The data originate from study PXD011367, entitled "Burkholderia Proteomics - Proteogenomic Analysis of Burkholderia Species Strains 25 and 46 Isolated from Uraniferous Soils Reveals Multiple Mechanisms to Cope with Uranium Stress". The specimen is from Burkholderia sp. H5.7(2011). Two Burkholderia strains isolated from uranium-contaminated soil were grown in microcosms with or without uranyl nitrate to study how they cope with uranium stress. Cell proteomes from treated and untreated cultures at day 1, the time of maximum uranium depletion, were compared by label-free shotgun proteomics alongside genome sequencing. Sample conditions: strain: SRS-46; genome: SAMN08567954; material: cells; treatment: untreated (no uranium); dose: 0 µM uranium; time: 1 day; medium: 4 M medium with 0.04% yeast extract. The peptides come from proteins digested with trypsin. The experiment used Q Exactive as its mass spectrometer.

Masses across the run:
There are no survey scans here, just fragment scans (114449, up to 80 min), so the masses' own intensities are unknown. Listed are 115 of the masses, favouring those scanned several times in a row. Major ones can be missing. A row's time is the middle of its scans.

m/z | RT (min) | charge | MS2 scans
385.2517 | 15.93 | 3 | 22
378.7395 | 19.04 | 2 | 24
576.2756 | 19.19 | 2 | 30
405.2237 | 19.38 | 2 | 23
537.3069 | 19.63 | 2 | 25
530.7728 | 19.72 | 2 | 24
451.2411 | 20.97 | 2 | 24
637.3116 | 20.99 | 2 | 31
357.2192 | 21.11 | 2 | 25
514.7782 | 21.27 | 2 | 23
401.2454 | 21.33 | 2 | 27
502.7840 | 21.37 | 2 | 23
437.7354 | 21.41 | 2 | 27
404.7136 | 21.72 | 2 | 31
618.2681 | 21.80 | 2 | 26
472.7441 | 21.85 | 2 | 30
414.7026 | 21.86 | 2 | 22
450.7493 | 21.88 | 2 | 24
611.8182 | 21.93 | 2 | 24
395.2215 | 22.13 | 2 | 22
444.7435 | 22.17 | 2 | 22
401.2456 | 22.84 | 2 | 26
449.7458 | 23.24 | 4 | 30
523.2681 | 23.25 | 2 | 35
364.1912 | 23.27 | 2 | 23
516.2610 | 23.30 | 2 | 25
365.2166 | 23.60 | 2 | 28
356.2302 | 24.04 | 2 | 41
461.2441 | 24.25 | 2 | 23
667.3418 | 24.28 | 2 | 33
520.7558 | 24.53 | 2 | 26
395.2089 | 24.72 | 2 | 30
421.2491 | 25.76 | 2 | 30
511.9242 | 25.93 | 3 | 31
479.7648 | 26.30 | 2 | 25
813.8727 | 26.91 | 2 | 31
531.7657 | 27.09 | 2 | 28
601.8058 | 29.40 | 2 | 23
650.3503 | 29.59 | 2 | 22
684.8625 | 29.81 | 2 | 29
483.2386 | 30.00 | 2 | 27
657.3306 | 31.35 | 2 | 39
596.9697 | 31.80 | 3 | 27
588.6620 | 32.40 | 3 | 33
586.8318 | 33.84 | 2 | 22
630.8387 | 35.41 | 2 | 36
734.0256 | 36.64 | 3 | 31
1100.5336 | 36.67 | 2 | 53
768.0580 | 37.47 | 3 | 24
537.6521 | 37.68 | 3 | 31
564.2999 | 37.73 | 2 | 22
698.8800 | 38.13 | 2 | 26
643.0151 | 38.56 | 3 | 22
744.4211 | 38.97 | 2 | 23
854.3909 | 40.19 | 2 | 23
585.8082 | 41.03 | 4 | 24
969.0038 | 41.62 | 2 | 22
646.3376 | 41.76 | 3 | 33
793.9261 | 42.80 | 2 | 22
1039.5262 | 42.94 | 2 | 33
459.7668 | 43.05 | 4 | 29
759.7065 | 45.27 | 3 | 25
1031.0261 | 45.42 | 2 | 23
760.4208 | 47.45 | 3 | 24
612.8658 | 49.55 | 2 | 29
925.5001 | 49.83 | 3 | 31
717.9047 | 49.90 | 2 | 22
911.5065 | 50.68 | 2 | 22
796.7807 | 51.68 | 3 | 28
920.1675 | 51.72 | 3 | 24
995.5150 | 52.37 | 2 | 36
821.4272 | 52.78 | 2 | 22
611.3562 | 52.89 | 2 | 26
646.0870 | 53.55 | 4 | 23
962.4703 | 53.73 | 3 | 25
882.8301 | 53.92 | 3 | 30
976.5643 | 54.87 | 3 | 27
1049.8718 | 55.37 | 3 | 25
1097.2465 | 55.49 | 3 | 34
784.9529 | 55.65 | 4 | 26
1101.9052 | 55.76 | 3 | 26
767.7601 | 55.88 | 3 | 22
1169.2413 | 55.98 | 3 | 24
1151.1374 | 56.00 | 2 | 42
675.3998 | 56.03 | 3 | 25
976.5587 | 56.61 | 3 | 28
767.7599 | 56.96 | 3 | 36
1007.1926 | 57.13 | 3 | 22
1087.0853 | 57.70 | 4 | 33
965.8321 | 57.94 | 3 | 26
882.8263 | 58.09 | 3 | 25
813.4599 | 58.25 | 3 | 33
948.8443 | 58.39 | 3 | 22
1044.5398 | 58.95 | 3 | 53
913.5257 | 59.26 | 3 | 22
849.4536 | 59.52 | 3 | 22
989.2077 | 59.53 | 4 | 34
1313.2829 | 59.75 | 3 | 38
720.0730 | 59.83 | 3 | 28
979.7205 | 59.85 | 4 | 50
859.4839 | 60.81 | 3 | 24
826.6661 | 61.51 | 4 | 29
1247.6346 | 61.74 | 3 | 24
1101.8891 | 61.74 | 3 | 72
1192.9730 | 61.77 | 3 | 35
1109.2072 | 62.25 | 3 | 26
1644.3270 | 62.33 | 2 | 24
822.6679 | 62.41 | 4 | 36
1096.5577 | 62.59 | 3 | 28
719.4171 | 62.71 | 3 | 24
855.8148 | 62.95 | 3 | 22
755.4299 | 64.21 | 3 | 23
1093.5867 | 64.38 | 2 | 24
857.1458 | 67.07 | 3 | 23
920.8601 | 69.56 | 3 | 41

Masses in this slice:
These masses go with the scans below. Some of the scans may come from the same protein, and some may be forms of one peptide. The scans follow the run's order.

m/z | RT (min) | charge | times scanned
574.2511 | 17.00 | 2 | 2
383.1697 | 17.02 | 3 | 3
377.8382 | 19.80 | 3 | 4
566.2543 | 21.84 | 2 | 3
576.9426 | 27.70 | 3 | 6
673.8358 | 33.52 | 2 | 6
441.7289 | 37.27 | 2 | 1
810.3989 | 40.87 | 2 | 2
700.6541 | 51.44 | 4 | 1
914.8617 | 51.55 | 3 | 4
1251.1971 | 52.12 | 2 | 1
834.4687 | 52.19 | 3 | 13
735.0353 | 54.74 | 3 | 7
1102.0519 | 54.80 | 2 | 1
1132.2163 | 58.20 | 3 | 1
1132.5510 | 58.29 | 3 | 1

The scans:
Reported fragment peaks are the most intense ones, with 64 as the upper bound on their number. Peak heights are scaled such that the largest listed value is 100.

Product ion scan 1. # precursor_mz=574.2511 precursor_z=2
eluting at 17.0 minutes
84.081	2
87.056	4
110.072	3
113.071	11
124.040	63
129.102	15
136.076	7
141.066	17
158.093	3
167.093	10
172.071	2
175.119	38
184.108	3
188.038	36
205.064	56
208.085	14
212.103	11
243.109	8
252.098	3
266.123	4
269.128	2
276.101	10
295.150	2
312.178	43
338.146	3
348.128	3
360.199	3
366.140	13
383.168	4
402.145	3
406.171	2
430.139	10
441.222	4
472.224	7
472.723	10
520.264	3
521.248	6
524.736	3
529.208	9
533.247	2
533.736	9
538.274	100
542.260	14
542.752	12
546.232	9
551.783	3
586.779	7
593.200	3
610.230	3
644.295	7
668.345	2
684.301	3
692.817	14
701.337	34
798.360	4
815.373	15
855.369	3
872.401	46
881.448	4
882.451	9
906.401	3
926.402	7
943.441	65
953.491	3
Suggested sequence: GM(+15.99)AGNYPEHR (prob. 0.99)
Assignments: 538.27 -> y(4) | 943.44 -> y(8) | 205.06 -> b(2) | 872.40 -> y(7) | 312.18 -> y(2) | 175.12 -> y(1) | 701.34 -> y(5) | 141.07 -> b(2)-CH4SO | 815.37 -> y(6) | 212.10 -> b(3)-CH4SO | 430.14 -> b(5)-NH3 | 276.10 -> b(3) | 546.23 -> b(6)-CH4SO | 243.11 -> int AGN | 136.08 -> imm. Y | 472.22 -> y(8)^2 | 521.25 -> y(4)-NH3 | 87.06 -> imm. N | 441.22 -> y(3) | 798.36 -> y(6)-NH3 | 383.17 -> b(5)-CH4SO | 110.07 -> imm. H | 855.37 -> y(7)-NH3 | 158.09 -> y(1)-NH3 | 520.26 -> y(4)-H2O | 593.20 -> b(6)-NH3 | 610.23 -> b(6) | 295.15 -> y(2)-NH3 | 406.17 -> int AGNY | 172.07 -> int GN

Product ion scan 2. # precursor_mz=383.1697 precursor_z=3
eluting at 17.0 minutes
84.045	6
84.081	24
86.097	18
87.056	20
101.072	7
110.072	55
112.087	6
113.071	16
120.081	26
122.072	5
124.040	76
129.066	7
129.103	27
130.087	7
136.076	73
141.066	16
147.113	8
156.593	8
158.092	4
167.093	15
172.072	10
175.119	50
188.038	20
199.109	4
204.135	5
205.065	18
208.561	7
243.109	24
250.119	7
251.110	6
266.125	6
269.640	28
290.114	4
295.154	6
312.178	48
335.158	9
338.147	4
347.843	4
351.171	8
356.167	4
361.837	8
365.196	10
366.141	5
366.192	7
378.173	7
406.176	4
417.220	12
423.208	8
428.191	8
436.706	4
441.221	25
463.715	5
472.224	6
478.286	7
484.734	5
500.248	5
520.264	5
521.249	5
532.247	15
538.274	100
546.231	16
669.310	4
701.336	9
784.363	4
The same neutral mass as scan 1, in a different charge state and at about the same time. The peaks in common include scan 1's b(2), y(1), y(2), y(3), y(4), y(5) and y(8)^2.
Suggested sequence: GM(+15.99)AGNYPEHR (prob. 0.99)
Assignments: 538.27 -> y(4) | 136.08 -> imm. Y | 110.07 -> imm. H | 175.12 -> y(1) | 312.18 -> y(2) | 269.64 -> y(4)^2 | 441.22 -> y(3) | 243.11 -> int AGN | 87.06 -> imm. N | 205.07 -> b(2) | 141.07 -> b(2)-CH4SO | 546.23 -> b(6)-CH4SO | 172.07 -> int GN | 701.34 -> y(5) | 423.21 -> y(3)-H2O | 351.17 -> y(5)^2 | 428.19 -> y(7)-NH3^2 | 156.59 -> y(2)^2 | 361.84 -> precursor-CH4SO^3 | 129.07 -> int AG | 101.07 -> int AG-CO | 295.15 -> y(2)-NH3 | 112.09 -> imm. R-NH3 | 472.22 -> y(8)^2 | 84.05 -> imm. E-H2O | 521.25 -> y(4)-NH3 | 463.72 -> y(8)-NH3^2 | 520.26 -> y(4)-H2O | 436.71 -> y(7)^2 | 158.09 -> y(1)-NH3 | 406.18 -> int AGNY

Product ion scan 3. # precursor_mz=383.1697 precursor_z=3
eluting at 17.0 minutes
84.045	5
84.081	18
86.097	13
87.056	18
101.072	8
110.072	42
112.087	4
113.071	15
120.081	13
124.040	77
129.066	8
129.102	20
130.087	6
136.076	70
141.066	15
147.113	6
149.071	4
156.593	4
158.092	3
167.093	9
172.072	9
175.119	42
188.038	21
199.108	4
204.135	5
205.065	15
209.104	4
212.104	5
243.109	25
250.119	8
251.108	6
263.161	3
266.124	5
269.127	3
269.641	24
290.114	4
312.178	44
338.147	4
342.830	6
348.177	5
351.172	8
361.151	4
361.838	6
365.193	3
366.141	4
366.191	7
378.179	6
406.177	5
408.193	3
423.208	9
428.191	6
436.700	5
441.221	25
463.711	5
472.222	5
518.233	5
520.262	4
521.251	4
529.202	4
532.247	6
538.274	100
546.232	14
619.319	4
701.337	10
The same precursor as scan 2 and at about the same time. The peaks in common include that scan's y(2)^2, y(3), y(4), y(4)^2, y(5), y(5)^2, y(7)^2 and y(8)^2.
Suggested sequence: GM(+15.99)AGNYPEHR (prob. 0.99)
Assignments: 538.27 -> y(4) | 136.08 -> imm. Y | 312.18 -> y(2) | 110.07 -> imm. H | 175.12 -> y(1) | 243.11 -> int AGN | 441.22 -> y(3) | 269.64 -> y(4)^2 | 87.06 -> imm. N | 141.07 -> b(2)-CH4SO | 205.07 -> b(2) | 546.23 -> b(6)-CH4SO | 701.34 -> y(5) | 172.07 -> int GN | 423.21 -> y(3)-H2O | 129.07 -> int AG | 351.17 -> y(5)^2 | 101.07 -> int AG-CO | 428.19 -> y(7)-NH3^2 | 361.84 -> precursor-CH4SO^3 | 472.22 -> y(8)^2 | 463.71 -> y(8)-NH3^2 | 436.70 -> y(7)^2 | 84.05 -> imm. E-H2O | 212.10 -> b(3)-CH4SO | 521.25 -> y(4)-NH3 | 156.59 -> y(2)^2 | 112.09 -> imm. R-NH3 | 520.26 -> y(4)-H2O | 269.13 -> b(4)-CH4SO | 408.19 -> y(6)^2 | 158.09 -> y(1)-NH3

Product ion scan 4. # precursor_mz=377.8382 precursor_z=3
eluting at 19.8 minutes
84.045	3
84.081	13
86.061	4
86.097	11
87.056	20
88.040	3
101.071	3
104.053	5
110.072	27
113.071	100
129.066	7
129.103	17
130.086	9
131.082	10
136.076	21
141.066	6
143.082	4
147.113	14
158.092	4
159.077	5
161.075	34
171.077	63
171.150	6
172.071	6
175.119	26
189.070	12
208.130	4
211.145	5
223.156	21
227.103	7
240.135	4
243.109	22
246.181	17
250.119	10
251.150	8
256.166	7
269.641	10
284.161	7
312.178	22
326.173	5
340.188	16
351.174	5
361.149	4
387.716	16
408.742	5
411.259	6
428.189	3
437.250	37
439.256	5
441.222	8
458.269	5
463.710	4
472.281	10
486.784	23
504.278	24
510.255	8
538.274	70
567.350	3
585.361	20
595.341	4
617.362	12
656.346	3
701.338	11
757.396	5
Against scan 2, this peptide measures about 15.99 Da lighter. Shared peaks include that scan's y(1), y(2), y(3), y(4), y(4)^2, y(5) and y(5)^2. Shifted by that mass: scan 2's b(2) to 189.07.
Suggested sequence: GMAGNYPEHR (prob. 0.99)
Assignments: 538.27 -> y(4) | 161.08 -> a(2) | 110.07 -> imm. H | 175.12 -> y(1) | 312.18 -> y(2) | 243.11 -> int AGN | 136.08 -> imm. Y | 87.06 -> imm. N | 189.07 -> b(2) | 701.34 -> y(5) | 269.64 -> y(4)^2 | 441.22 -> y(3) | 104.05 -> imm. M | 351.17 -> y(5)^2 | 463.71 -> y(8)-NH3^2 | 158.09 -> y(1)-NH3 | 428.19 -> y(7)-NH3^2 | 84.05 -> imm. E-H2O

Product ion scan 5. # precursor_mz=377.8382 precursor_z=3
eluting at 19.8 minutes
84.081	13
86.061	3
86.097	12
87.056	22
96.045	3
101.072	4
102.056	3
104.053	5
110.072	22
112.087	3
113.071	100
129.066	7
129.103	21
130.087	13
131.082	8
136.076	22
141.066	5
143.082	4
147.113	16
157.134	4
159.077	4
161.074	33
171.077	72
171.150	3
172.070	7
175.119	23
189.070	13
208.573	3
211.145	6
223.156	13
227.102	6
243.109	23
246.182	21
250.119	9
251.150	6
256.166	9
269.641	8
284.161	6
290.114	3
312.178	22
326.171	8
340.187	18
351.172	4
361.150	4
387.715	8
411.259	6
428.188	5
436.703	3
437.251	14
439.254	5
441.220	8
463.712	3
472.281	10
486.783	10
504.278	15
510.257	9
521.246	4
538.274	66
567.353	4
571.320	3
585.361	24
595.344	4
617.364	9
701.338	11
Same precursor as scan 4 and at about the same time. Recurring here: that scan's b(2), y(1), y(2), y(3), y(4), y(4)^2, y(5) and y(5)^2.
Suggested sequence: GMAGNYPEHR (prob. 0.99)
Assignments: 538.27 -> y(4) | 161.07 -> a(2) | 175.12 -> y(1) | 243.11 -> int AGN | 312.18 -> y(2) | 87.06 -> imm. N | 136.08 -> imm. Y | 110.07 -> imm. H | 189.07 -> b(2) | 701.34 -> y(5) | 441.22 -> y(3) | 269.64 -> y(4)^2 | 428.19 -> y(7)-NH3^2 | 104.05 -> imm. M | 521.25 -> y(4)-NH3 | 351.17 -> y(5)^2 | 436.70 -> y(7)^2 | 463.71 -> y(8)-NH3^2 | 112.09 -> imm. R-NH3 | 102.06 -> imm. E

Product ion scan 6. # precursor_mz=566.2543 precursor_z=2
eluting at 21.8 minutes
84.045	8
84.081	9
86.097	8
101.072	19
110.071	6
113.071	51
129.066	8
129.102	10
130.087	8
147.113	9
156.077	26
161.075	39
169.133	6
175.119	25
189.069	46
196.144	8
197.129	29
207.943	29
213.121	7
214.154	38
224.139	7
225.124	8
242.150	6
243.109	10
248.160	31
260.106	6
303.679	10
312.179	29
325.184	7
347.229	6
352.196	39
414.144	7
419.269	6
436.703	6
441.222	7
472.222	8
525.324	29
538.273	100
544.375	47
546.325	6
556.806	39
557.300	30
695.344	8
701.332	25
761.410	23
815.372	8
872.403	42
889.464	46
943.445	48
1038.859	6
The same neutral mass as scan 4, at another charge, but 2 min later. Recurring here: that scan's b(2), y(1), y(2), y(3), y(4) and y(5).
Suggested sequence: GMAGNYPEHR (prob. 0.99)
Assignments: 538.27 -> y(4) | 943.45 -> y(8) | 189.07 -> b(2) | 872.40 -> y(7) | 161.08 -> a(2) | 312.18 -> y(2) | 701.33 -> y(5) | 175.12 -> y(1) | 243.11 -> int AGN | 472.22 -> y(8)^2 | 84.05 -> imm. E-H2O | 815.37 -> y(6) | 414.14 -> b(5)-NH3 | 441.22 -> y(3) | 436.70 -> y(7)^2 | 260.11 -> b(3) | 110.07 -> imm. H

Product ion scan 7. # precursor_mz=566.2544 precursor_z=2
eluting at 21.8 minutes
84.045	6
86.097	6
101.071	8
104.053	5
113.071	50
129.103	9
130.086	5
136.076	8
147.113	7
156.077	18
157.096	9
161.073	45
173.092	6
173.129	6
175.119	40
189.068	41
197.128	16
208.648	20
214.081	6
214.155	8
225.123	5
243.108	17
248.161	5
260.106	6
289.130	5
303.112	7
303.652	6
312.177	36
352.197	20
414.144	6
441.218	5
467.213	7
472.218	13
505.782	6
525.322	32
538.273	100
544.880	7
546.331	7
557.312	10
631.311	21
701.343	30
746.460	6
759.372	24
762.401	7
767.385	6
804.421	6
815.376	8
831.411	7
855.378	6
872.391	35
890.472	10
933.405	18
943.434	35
Same precursor as scan 6 and at about the same time. The peaks in common include scan 6's y(2), y(3), y(4), y(5), y(6), y(7), y(8) and y(8)^2.
Suggested sequence: GMAGNYPEHR (prob. 0.99)
Assignments: 538.27 -> y(4) | 161.07 -> a(2) | 189.07 -> b(2) | 175.12 -> y(1) | 312.18 -> y(2) | 872.39 -> y(7) | 943.43 -> y(8) | 701.34 -> y(5) | 243.11 -> int AGN | 472.22 -> y(8)^2 | 815.38 -> y(6) | 136.08 -> imm. Y | 855.38 -> y(7)-NH3 | 260.11 -> b(3) | 414.14 -> b(5)-NH3 | 84.05 -> imm. E-H2O | 441.22 -> y(3) | 104.05 -> imm. M

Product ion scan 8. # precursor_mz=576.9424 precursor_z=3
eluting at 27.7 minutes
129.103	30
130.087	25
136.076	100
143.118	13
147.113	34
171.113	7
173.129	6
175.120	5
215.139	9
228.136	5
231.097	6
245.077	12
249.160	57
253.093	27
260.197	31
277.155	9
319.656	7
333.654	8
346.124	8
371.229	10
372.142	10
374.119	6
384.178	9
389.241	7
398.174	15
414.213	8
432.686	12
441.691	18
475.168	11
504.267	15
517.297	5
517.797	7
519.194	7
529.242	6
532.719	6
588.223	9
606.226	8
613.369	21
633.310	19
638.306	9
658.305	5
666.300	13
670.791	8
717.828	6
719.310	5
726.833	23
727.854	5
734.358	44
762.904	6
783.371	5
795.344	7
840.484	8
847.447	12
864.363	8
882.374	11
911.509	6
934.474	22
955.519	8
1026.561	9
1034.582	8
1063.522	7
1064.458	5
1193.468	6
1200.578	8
Suggested sequence: YLHDHESLTEDEIK (prob. 0.99)
Assignments: 136.08 -> imm. Y | 249.16 -> a(2) | 734.36 -> y(6) | 147.11 -> y(1) | 260.20 -> y(2) | 129.10 -> y(1)-H2O | 253.09 -> int HD | 130.09 -> y(1)-NH3 | 726.83 -> y(12)^2 | 934.47 -> y(8) | 633.31 -> y(5) | 441.69 -> b(7)^2 | 504.27 -> y(4) | 398.17 -> b(6)^2 | 666.30 -> b(5) | 847.45 -> y(7) | 432.69 -> b(7)-H2O^2 | 245.08 -> int ED | 475.17 -> int TEDE | 882.37 -> b(7) | 371.23 -> y(3)-H2O | 215.14 -> int LT | 638.31 -> a(5) | 277.16 -> b(2) | 864.36 -> b(7)-H2O | 1200.58 -> y(10) | 346.12 -> int TED | 333.65 -> b(5)^2 | 670.79 -> b(11)^2 | 414.21 -> b(3) | 519.19 -> int HDHE | 1063.52 -> y(9) | 389.24 -> y(3) | 795.34 -> b(6) | 529.24 -> b(4) | 374.12 -> int EDE | 717.83 -> y(12)-H2O^2 | 231.10 -> int TE | 658.31 -> y(11)^2 | 783.37 -> y(13)^2

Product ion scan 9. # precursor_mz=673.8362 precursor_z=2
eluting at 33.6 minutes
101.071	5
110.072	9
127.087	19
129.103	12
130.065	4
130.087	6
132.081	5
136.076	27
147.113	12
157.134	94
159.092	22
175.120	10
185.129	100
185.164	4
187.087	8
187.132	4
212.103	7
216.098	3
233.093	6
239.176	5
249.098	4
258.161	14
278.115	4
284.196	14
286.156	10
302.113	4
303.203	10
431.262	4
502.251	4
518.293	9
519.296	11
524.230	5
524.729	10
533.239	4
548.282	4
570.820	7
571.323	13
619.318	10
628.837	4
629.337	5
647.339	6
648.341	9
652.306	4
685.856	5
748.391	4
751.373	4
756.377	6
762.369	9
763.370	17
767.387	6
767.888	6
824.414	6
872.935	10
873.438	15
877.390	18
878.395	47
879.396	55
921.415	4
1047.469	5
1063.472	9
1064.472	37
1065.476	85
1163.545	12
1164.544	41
Suggested sequence: AIVWDDESQGVK (prob. 0.99)
Assignments: 185.13 -> b(2) | 157.13 -> a(2) | 159.09 -> imm. W | 877.39 -> y(8) | 284.20 -> b(3) | 129.10 -> y(1)-H2O | 147.11 -> y(1) | 303.20 -> y(3) | 762.37 -> y(7) | 518.29 -> y(5) | 1063.47 -> y(9) | 647.34 -> y(6) | 130.09 -> y(1)-NH3 | 101.07 -> imm. Q | 431.26 -> y(4)

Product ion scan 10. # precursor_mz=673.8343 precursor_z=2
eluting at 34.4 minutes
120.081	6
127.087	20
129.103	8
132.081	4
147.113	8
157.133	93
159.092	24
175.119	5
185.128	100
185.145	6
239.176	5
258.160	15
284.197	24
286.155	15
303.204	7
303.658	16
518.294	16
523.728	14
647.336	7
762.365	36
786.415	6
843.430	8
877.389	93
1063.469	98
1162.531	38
The same precursor as scan 9. The peaks in common include that scan's b(3), y(1), y(3), y(5), y(6), y(7), y(8) and y(9).
Suggested sequence: AIVWDDESQGVK (prob. 0.99)
Assignments: 185.13 -> b(2) | 1063.47 -> y(9) | 877.39 -> y(8) | 157.13 -> a(2) | 1162.53 -> y(10) | 762.37 -> y(7) | 159.09 -> imm. W | 284.20 -> b(3) | 518.29 -> y(5) | 286.16 -> int VW | 258.16 -> int VW-CO | 523.73 -> y(9)-NH3^2 | 129.10 -> y(1)-H2O | 147.11 -> y(1) | 647.34 -> y(6) | 303.20 -> y(3)

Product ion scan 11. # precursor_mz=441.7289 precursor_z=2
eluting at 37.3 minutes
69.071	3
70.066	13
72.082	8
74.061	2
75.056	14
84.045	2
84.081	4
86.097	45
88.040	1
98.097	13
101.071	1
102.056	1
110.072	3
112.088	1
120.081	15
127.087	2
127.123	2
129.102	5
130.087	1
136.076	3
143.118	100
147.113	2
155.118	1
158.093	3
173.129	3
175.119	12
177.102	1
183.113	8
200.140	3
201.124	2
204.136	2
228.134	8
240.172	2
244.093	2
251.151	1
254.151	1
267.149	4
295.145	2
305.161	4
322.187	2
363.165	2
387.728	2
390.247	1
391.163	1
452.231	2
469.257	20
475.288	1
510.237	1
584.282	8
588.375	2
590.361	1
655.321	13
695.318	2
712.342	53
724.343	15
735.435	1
Suggested sequence: (+57.02)-IGADFFR (prob. 0.85)
Assignments: 143.12 -> a(1) | 712.34 -> y(6) | 86.10 -> imm. L/I | 469.26 -> y(3) | 120.08 -> imm. F | 655.32 -> y(5) | 175.12 -> y(1) | 584.28 -> y(4) | 228.13 -> b(2) | 305.16 -> y(2)-NH3 | 267.15 -> int FF-CO | 200.14 -> a(2) | 158.09 -> y(1)-NH3 | 322.19 -> y(2) | 452.23 -> y(3)-NH3 | 295.15 -> int FF | 695.32 -> y(6)-NH3 | 244.09 -> int GAD | 391.16 -> int GADF | 88.04 -> imm. D | 112.09 -> imm. R-NH3

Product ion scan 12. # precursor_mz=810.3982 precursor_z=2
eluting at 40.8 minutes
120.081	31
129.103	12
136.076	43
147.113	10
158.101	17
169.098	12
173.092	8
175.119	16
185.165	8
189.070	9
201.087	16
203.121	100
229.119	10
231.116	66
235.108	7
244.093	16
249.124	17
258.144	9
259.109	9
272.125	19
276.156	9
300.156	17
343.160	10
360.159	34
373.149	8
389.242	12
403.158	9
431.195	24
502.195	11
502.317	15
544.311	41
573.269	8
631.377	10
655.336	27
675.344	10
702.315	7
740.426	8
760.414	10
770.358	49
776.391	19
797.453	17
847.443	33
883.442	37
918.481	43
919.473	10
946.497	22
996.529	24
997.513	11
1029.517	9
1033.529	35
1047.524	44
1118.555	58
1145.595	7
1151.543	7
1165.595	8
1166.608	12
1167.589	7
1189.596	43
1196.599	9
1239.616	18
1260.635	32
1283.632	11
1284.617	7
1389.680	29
Suggested sequence: MVEAAAEASEELLEK (prob. 0.99)
Assignments: 203.12 -> a(2) | 231.12 -> b(2) | 1118.56 -> y(10) | 1047.52 -> y(9) | 918.48 -> y(8) | 1189.60 -> y(11) | 360.16 -> b(3) | 847.44 -> y(7) | 1260.64 -> y(12) | 1389.68 -> y(13) | 431.20 -> b(4) | 272.13 -> int EAA | 300.16 -> int VEA | 201.09 -> int EA | 389.24 -> y(3) | 129.10 -> y(1)-H2O | 147.11 -> y(1) | 760.41 -> y(6) | 343.16 -> int EAAA | 229.12 -> int VE | 258.14 -> y(2)-H2O | 1029.52 -> y(9)-H2O | 276.16 -> y(2) | 173.09 -> int EA-CO | 573.27 -> b(6) | 702.32 -> b(7)

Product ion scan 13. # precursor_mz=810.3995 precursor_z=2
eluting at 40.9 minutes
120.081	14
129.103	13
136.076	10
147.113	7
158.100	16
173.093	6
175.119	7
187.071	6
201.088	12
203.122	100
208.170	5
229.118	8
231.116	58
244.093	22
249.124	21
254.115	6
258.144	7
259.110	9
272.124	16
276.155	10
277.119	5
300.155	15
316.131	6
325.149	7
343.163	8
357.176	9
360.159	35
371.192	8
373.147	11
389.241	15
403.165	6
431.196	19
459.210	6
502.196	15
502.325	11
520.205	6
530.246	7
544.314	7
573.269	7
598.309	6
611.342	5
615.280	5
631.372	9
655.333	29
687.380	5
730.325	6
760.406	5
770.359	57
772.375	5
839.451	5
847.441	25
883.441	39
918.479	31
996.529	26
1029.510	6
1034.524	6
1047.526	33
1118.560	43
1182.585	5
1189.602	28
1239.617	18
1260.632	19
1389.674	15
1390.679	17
Same precursor as scan 12 and at about the same time. Recurring here: that scan's y(6), y(7), y(8), y(9), y(10), y(11), y(12) and y(13).
Suggested sequence: MVEAAAEASEELLEK (prob. 0.99)
Assignments: 203.12 -> a(2) | 231.12 -> b(2) | 1118.56 -> y(10) | 360.16 -> b(3) | 1047.53 -> y(9) | 918.48 -> y(8) | 1189.60 -> y(11) | 847.44 -> y(7) | 1260.63 -> y(12) | 431.20 -> b(4) | 1390.68 -> y(13) isotope | 272.12 -> int EAA | 1389.67 -> y(13) | 389.24 -> y(3) | 300.16 -> int VEA | 129.10 -> y(1)-H2O | 201.09 -> int EA | 502.33 -> y(4) | 276.16 -> y(2) | 631.37 -> y(5) | 229.12 -> int VE | 371.19 -> int VEAA | 343.16 -> int EAAA | 258.14 -> y(2)-H2O | 147.11 -> y(1) | 573.27 -> b(6) | 254.12 -> int EAA-H2O | 459.21 -> int SEEL | 173.09 -> int EA-CO | 1029.51 -> y(9)-H2O | 760.41 -> y(6)

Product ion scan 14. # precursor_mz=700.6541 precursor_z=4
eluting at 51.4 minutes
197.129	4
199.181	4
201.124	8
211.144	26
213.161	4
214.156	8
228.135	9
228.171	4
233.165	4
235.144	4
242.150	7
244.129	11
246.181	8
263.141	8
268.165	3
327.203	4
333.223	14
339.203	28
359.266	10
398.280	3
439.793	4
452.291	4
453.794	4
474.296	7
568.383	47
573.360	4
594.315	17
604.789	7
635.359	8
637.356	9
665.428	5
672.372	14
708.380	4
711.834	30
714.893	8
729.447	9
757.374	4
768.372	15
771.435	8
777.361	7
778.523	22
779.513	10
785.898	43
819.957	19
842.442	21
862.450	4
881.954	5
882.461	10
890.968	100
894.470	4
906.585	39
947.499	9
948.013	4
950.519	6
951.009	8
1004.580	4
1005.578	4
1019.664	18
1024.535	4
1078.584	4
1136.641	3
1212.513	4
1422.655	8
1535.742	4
Suggested sequence: LKGVAVPIQIPIGAEDH(+57.02)FQGVVDLVK (prob. 0.35) or LKGVAVPIQIPIGAED(+57.02)HFQGVVDLVK (prob. 0.20) or LKGVAVPIQIPIGAE(+57.02)DHFQGVVDLVK (prob. 0.20)
Assignments for the first candidate: 890.97 -> y(16)^2 | 568.38 -> b(6) | 785.90 -> y(14)^2 | 906.59 -> b(9) | 339.20 -> int PIQ | 211.14 -> int PI | 778.52 -> b(8) | 842.44 -> y(15)^2 | 1019.66 -> b(10) | 594.32 -> y(16)^3 | 333.22 -> b(7)^2 | 359.27 -> y(3) | 882.46 -> y(16)-NH3^2 | 228.14 -> int GVA | 947.50 -> y(17)^2 | 729.45 -> y(7) | 214.16 -> int IQ-CO | 246.18 -> y(2) | 474.30 -> y(4) | 242.15 -> int IQ | 881.95 -> y(16)-H2O^2 | 665.43 -> b(7) | 452.29 -> b(5)-NH3 | 327.20 -> int GVAV | 197.13 -> int VP | 213.16 -> int LV | 228.17 -> y(2)-H2O | 453.79 -> b(9)^2 | 1005.58 -> y(9) isotope | 573.36 -> y(5) | 1004.58 -> y(9) | 398.28 -> b(4) | 268.17 -> int AVP

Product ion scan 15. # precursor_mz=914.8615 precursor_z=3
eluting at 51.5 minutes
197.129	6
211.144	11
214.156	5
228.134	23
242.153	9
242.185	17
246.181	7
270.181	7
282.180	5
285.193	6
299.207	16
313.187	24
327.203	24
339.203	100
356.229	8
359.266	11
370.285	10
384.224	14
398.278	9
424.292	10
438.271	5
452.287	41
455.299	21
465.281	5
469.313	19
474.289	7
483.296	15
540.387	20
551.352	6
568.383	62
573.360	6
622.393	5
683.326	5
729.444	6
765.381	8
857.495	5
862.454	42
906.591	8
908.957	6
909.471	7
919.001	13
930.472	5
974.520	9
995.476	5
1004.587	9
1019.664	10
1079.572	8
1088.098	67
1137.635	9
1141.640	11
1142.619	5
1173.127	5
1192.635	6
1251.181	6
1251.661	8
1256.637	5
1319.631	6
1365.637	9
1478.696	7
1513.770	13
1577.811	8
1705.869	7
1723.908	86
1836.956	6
Suggested sequence: LKGVAVPIQIPIGAEDHFQGVVDLVK (prob. 0.99)
Assignments: 339.20 -> int PIQ | 1723.91 -> y(16) | 1088.10 -> y(20)^2 | 568.38 -> b(6) | 862.45 -> y(16)^2 | 452.29 -> b(5)-NH3 | 327.20 -> int GVAV | 228.13 -> int GVA | 540.39 -> a(6) | 469.31 -> b(5) | 242.19 -> b(2) | 299.21 -> b(3) | 384.22 -> int QGVV | 919.00 -> y(17)^2 | 1513.77 -> y(14) | 359.27 -> y(3) | 1141.64 -> y(10) | 211.14 -> int PI | 1019.66 -> b(10) | 1004.59 -> y(9) | 1137.64 -> y(21)^2 | 974.52 -> y(18)-NH3^2 | 398.28 -> b(4) | 906.59 -> b(9) | 356.23 -> y(7)-H2O^2 | 1079.57 -> y(20)-NH3^2 | 246.18 -> y(2) | 474.29 -> y(4) | 270.18 -> int VAV | 1705.87 -> y(16)-H2O | 1836.96 -> y(17) | 1192.64 -> b(23)^2 | 551.35 -> b(6)-NH3 | 1251.18 -> y(24)^2 | 573.36 -> y(5) | 285.19 -> int KGV | 197.13 -> int VP | 729.44 -> y(7) | 857.50 -> y(8) | 438.27 -> int VPIQ | 1173.13 -> y(22)^2 | 282.18 -> b(3)-NH3

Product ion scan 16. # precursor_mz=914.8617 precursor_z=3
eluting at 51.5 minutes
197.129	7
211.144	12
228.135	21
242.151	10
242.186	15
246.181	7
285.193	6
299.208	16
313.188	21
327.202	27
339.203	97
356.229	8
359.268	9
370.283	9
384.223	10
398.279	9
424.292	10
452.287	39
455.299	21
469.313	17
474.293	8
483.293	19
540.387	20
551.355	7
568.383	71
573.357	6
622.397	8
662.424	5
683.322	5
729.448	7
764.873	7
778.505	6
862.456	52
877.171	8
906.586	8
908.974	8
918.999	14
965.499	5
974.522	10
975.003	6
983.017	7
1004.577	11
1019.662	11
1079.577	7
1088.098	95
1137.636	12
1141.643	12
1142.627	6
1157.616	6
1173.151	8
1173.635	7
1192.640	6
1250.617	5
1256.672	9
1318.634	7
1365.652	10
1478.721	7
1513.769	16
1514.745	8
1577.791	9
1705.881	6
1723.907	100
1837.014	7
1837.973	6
The same precursor as scan 15 and at about the same time. The peaks in common include scan 15's y(10), y(14), y(16), y(16)^2, y(17)^2, y(20)^2, y(21)^2 and y(22)^2.
Suggested sequence: LKGVAVPIQIPIGAEDHFQGVVDLVK (prob. 0.99)
Assignments: 1723.91 -> y(16) | 339.20 -> int PIQ | 1088.10 -> y(20)^2 | 568.38 -> b(6) | 862.46 -> y(16)^2 | 452.29 -> b(5)-NH3 | 327.20 -> int GVAV | 228.14 -> int GVA | 540.39 -> a(6) | 469.31 -> b(5) | 299.21 -> b(3) | 1513.77 -> y(14) | 242.19 -> b(2) | 919.00 -> y(17)^2 | 1141.64 -> y(10) | 211.14 -> int PI | 1137.64 -> y(21)^2 | 1004.58 -> y(9) | 1019.66 -> b(10) | 384.22 -> int QGVV | 242.15 -> int IQ | 974.52 -> y(18)-NH3^2 | 398.28 -> b(4) | 359.27 -> y(3) | 370.28 -> a(4) | 1256.67 -> y(11) | 906.59 -> b(9) | 356.23 -> y(7)-H2O^2 | 474.29 -> y(4) | 1173.15 -> y(22)^2 | 246.18 -> y(2) | 551.36 -> b(6)-NH3 | 1837.01 -> y(17) | 983.02 -> y(18)^2 | 729.45 -> y(7) | 1079.58 -> y(20)-NH3^2 | 197.13 -> int VP | 778.51 -> b(8) | 573.36 -> y(5) | 285.19 -> int KGV | 1705.88 -> y(16)-H2O | 1192.64 -> b(23)^2 | 662.42 -> int PIQIPI

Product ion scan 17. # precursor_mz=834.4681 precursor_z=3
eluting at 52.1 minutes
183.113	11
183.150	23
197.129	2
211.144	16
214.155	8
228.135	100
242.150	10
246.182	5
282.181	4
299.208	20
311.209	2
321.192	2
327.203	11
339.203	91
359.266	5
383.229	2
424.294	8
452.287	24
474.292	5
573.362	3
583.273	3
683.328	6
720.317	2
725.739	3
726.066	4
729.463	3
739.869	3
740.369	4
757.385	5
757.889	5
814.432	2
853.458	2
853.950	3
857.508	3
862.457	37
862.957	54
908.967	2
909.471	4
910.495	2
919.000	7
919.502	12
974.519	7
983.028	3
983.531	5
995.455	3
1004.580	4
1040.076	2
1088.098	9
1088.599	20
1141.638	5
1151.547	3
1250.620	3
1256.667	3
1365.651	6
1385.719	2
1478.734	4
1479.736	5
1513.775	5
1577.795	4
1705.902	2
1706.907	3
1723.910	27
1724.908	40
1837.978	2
Compared with scan 15, the neutral mass is about 241.18 Da lighter. The peaks in common include that scan's y(8), y(9), y(10), y(14), y(16), y(16)^2, y(17)^2 and y(20)^2. Shifted by that mass: that scan's b(5) to 228.14 (b(3) here), b(6) to 327.20 (b(4) here).
Suggested sequence: GVAVPIQIPIGAEDHFQGVVDLVK (prob. 0.99)
Assignments: 228.14 -> b(3) | 339.20 -> int PIQ | 862.96 -> y(16)^2 isotope | 1724.91 -> y(16) isotope | 862.46 -> y(16)^2 | 1723.91 -> y(16) | 452.29 -> int PIQI | 299.21 -> a(4) | 1088.60 -> y(20)^2 isotope | 919.50 -> y(17)^2 isotope | 327.20 -> b(4) | 242.15 -> int IGA | 1088.10 -> y(20)^2 | 974.52 -> y(18)-NH3^2 | 919.00 -> y(17)^2 | 983.53 -> y(18)^2 isotope | 359.27 -> y(3) | 757.89 -> y(14)^2 isotope | 1141.64 -> y(10) | 757.39 -> y(14)^2 | 1513.78 -> y(14) | 246.18 -> y(2) | 474.29 -> y(4) | 1004.58 -> y(9) | 1706.91 -> y(16)-H2O isotope | 583.27 -> int PIGAED | 853.95 -> y(16)-NH3^2 | 573.36 -> y(5) | 1256.67 -> y(11) | 857.51 -> y(8) | 983.03 -> y(18)^2 | 1385.72 -> y(12) | 1705.90 -> y(16)-H2O | 853.46 -> y(16)-H2O^2 | 814.43 -> b(16)-NH3^2

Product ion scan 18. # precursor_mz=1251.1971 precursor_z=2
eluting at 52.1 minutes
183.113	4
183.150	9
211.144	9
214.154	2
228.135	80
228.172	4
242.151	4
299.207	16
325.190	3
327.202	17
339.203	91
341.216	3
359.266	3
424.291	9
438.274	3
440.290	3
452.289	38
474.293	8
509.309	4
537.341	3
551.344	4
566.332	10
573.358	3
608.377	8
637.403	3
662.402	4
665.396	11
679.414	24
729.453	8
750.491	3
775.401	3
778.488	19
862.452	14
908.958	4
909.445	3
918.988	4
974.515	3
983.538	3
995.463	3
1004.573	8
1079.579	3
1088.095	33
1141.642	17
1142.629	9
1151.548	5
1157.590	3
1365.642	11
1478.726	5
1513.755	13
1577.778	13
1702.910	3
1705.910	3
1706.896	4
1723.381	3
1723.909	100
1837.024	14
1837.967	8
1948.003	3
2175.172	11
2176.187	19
The same neutral mass as scan 17, at another charge and at about the same time. Shared peaks include scan 17's y(5), y(9), y(10), y(14), y(16), y(16)^2, y(17)^2 and y(20)^2.
Suggested sequence: GVAVPIQIPIGAEDHFQGVVDLVK (prob. 0.99)
Assignments: 1723.91 -> y(16) | 339.20 -> int PIQ | 228.14 -> b(3) | 452.29 -> int PIQI | 1088.10 -> y(20)^2 | 2176.19 -> y(20) isotope | 778.49 -> b(8) | 327.20 -> b(4) | 1141.64 -> y(10) | 299.21 -> a(4) | 862.45 -> y(16)^2 | 1513.76 -> y(14) | 665.40 -> b(7) | 2175.17 -> y(20) | 211.14 -> int PI | 183.15 -> int PI-CO | 474.29 -> y(4) | 1004.57 -> y(9) | 729.45 -> y(7) | 1706.90 -> y(16)-NH3 | 242.15 -> int IQ | 918.99 -> y(17)^2 | 228.17 -> y(2)-H2O | 359.27 -> y(3) | 974.52 -> y(18)-NH3^2 | 438.27 -> int VPIQ | 573.36 -> y(5) | 1948.00 -> y(18)-NH3 | 1705.91 -> y(16)-H2O | 637.40 -> a(7) | 1079.58 -> y(20)-NH3^2 | 537.34 -> b(6) | 750.49 -> a(8) | 214.15 -> int IQ-CO

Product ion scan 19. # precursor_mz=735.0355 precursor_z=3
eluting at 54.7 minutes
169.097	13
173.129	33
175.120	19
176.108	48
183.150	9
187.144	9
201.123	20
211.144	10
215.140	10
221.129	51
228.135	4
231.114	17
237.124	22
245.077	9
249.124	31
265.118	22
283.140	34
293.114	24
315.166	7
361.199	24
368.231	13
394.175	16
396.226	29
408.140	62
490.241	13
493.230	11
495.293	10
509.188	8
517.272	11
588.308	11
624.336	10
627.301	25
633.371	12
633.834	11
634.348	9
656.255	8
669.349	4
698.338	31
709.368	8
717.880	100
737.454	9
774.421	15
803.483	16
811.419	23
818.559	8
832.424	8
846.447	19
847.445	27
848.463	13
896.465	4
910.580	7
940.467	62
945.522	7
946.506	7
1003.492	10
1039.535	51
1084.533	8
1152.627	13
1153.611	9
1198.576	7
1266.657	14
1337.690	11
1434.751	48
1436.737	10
Suggested sequence: FTYEDIPANLVELAHEWR (prob. 0.50) or FTYEDIPANLVEIAHEWR (prob. 0.50)
Assignments for the first candidate: 717.88 -> y(12)^2 | 408.14 -> int YED | 940.47 -> y(7) | 1039.54 -> y(8) | 221.13 -> a(2) | 1434.75 -> y(12) | 283.14 -> int PAN | 249.12 -> b(2) | 698.34 -> y(5) | 396.23 -> int IPAN | 627.30 -> y(4) | 361.20 -> y(2) | 293.11 -> int YE | 811.42 -> y(6) | 265.12 -> int TY | 237.12 -> int TY-CO | 175.12 -> y(1) | 231.11 -> b(2)-H2O | 394.18 -> b(3)-H2O | 774.42 -> y(13)^2 | 1266.66 -> y(10) | 490.24 -> y(3) | 169.10 -> int PA | 1152.63 -> y(9) | 633.83 -> y(10)^2 | 1337.69 -> y(11) | 624.34 -> int PANLVE | 211.14 -> int IP | 495.29 -> int PANLV | 183.15 -> int IP-CO | 245.08 -> int ED | 509.19 -> int TYED | 656.26 -> b(5) | 709.37 -> y(12)-NH3^2 | 669.35 -> y(11)^2 | 228.14 -> int NL

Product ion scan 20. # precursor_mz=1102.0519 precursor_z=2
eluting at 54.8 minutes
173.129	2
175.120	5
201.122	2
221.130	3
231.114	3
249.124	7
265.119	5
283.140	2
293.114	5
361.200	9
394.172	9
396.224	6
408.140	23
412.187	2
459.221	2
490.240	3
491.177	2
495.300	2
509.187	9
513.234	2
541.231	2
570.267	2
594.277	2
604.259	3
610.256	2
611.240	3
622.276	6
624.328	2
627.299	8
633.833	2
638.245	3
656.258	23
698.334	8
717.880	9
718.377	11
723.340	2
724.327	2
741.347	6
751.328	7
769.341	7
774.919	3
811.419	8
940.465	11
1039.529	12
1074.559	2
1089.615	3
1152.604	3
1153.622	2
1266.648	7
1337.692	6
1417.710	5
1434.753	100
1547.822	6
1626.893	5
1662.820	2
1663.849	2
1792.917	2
Suggested sequence: FTYEDIPANLVELAHEWR (prob. 0.50) or FTYEDIPANLVEIAHEWR (prob. 0.50)
Assignments for the first candidate: 1434.75 -> y(12) | 656.26 -> b(5) | 408.14 -> int YED | 1039.53 -> y(8) | 940.47 -> y(7) | 718.38 -> y(12)^2 isotope | 509.19 -> int TYED | 717.88 -> y(12)^2 | 394.17 -> b(3)-H2O | 361.20 -> y(2) | 627.30 -> y(4) | 698.33 -> y(5) | 811.42 -> y(6) | 1266.65 -> y(10) | 769.34 -> b(6) | 751.33 -> b(6)-H2O | 249.12 -> b(2) | 1547.82 -> y(13) | 741.35 -> a(6) | 1337.69 -> y(11) | 396.22 -> int IPAN | 1417.71 -> y(12)-NH3 | 293.11 -> int YE | 175.12 -> y(1) | 265.12 -> int TY | 638.25 -> b(5)-H2O | 221.13 -> a(2) | 490.24 -> y(3) | 1152.60 -> y(9) | 231.11 -> b(2)-H2O | 283.14 -> int PAN | 412.19 -> b(3) | 541.23 -> b(4) | 513.23 -> a(4) | 633.83 -> y(10)^2

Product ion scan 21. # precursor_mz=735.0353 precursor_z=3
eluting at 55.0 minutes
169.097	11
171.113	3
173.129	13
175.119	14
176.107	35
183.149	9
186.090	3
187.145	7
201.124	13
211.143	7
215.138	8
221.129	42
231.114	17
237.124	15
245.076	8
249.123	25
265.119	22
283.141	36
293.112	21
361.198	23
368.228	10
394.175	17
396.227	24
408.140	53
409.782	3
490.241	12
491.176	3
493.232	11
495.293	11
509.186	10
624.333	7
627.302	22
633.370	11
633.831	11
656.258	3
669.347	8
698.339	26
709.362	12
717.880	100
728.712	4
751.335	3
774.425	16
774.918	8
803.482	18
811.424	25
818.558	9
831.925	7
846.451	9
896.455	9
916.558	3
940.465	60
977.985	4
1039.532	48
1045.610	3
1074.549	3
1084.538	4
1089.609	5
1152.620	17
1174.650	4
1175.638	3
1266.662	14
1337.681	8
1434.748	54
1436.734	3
Suggested sequence: FTYEDIPANLVELAHEWR (prob. 0.50) or FTYEDIPANLVEIAHEWR (prob. 0.50)
Assignments for the first candidate: 717.88 -> y(12)^2 | 940.47 -> y(7) | 1434.75 -> y(12) | 408.14 -> int YED | 1039.53 -> y(8) | 221.13 -> a(2) | 283.14 -> int PAN | 698.34 -> y(5) | 249.12 -> b(2) | 811.42 -> y(6) | 396.23 -> int IPAN | 361.20 -> y(2) | 627.30 -> y(4) | 265.12 -> int TY | 293.11 -> int YE | 394.18 -> b(3)-H2O | 231.11 -> b(2)-H2O | 1152.62 -> y(9) | 774.43 -> y(13)^2 | 237.12 -> int TY-CO | 175.12 -> y(1) | 1266.66 -> y(10) | 709.36 -> y(12)-NH3^2 | 490.24 -> y(3) | 169.10 -> int PA | 495.29 -> int PANLV | 633.83 -> y(10)^2 | 509.19 -> int TYED | 896.46 -> y(15)^2 | 183.15 -> int IP-CO | 1337.68 -> y(11) | 669.35 -> y(11)^2 | 245.08 -> int ED | 624.33 -> int PANLVE | 831.93 -> y(14)^2 | 211.14 -> int IP | 977.99 -> y(16)^2 | 751.34 -> b(6)-H2O | 656.26 -> b(5)

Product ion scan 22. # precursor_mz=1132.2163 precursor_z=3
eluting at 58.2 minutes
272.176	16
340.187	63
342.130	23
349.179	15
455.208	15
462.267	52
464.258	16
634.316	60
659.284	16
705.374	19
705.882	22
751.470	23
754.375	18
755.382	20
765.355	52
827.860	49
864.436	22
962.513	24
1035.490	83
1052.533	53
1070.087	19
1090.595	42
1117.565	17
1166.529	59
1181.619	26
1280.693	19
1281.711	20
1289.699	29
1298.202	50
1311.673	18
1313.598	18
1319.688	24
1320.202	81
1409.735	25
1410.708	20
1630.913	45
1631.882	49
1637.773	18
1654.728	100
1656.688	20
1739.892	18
Suggested sequence: AKPVLLEPMMAVEVETPEDFMGNVMGDLSSR via the M+2 peak (prob. 0.90)
Assignments: 1654.73 -> y(15) | 1035.49 -> y(10) | 340.19 -> int LEP | 634.32 -> y(6) | 1166.53 -> y(11) | 462.27 -> y(4) | 765.36 -> y(7) | 827.86 -> y(15)^2 | 1409.74 -> b(13) | 751.47 -> b(7) | 342.13 -> int PED | 705.88 -> b(13)^2 isotope | 864.44 -> y(8) | 1280.69 -> b(12) | 705.37 -> b(13)^2 | 1313.60 -> y(12) | 659.28 -> int PMMAVE | 349.18 -> y(3)

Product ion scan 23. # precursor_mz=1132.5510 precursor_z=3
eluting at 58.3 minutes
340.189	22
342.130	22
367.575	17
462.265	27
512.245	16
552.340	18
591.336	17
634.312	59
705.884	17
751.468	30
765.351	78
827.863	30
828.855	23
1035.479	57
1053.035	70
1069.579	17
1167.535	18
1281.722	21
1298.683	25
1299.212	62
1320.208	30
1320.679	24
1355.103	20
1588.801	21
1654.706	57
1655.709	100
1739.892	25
Suggested sequence: AKPVLLEPMMAVEVETPEDFMGNVMGDLSSR via the M+3 peak (prob. 0.60)
Assignments: 1655.71 -> y(15) isotope | 765.35 -> y(7) | 634.31 -> y(6) | 1035.48 -> y(10) | 1654.71 -> y(15) | 827.86 -> y(15)^2 | 751.47 -> b(7) | 462.27 -> y(4) | 342.13 -> int PED | 552.34 -> int PVLLE

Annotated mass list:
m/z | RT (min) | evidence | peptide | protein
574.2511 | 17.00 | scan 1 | GM(+15.99)AGNYPEHR | fusA
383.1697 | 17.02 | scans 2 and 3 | GM(+15.99)AGNYPEHR | fusA
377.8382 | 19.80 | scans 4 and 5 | GMAGNYPEHR | fusA
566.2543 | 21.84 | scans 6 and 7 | GMAGNYPEHR | fusA
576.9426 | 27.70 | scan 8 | YLHDHESLTEDEIK | fusA
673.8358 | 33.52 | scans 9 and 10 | AIVWDDESQGVK | fusA
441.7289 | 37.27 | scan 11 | (+57.02)-IGADFFR | fusA
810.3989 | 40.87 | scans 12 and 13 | MVEAAAEASEELLEK | fusA
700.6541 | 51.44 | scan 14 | LKGVAVPIQIPIGAEDH(+57.02)FQGVVDLVK (only a guess) | fusA, if the peptide is right
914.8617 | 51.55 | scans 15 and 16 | LKGVAVPIQIPIGAEDHFQGVVDLVK | fusA
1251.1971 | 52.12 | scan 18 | GVAVPIQIPIGAEDHFQGVVDLVK | fusA
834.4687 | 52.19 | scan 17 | GVAVPIQIPIGAEDHFQGVVDLVK | fusA
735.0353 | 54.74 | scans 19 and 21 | FTYEDIPANLVELAHEWR (I or L uncertain) | fusA
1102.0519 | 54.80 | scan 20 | FTYEDIPANLVELAHEWR (I or L uncertain) | fusA
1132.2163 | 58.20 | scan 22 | AKPVLLEPMMAVEVETPEDFMGNVMGDLSSR via the M+2 peak | a variant or close relative of fusA
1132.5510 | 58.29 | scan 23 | AKPVLLEPMMAVEVETPEDFMGNVMGDLSSR via the M+3 peak (uncertain) | a variant or close relative of fusA, if the peptide is right

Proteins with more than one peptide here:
- Scans 1, 2, 3, 4, 5, 6, 7, 8, 9, 10, 11, 12, 13, 15, 16, 17, 18, 19, 20, 21 and 22: 9 peptides of Elongation factor G (fusA, A0AAQ0FG70, Burkholderia cepacia) or of its close relatives. Scans 14 and 23 may belong here too.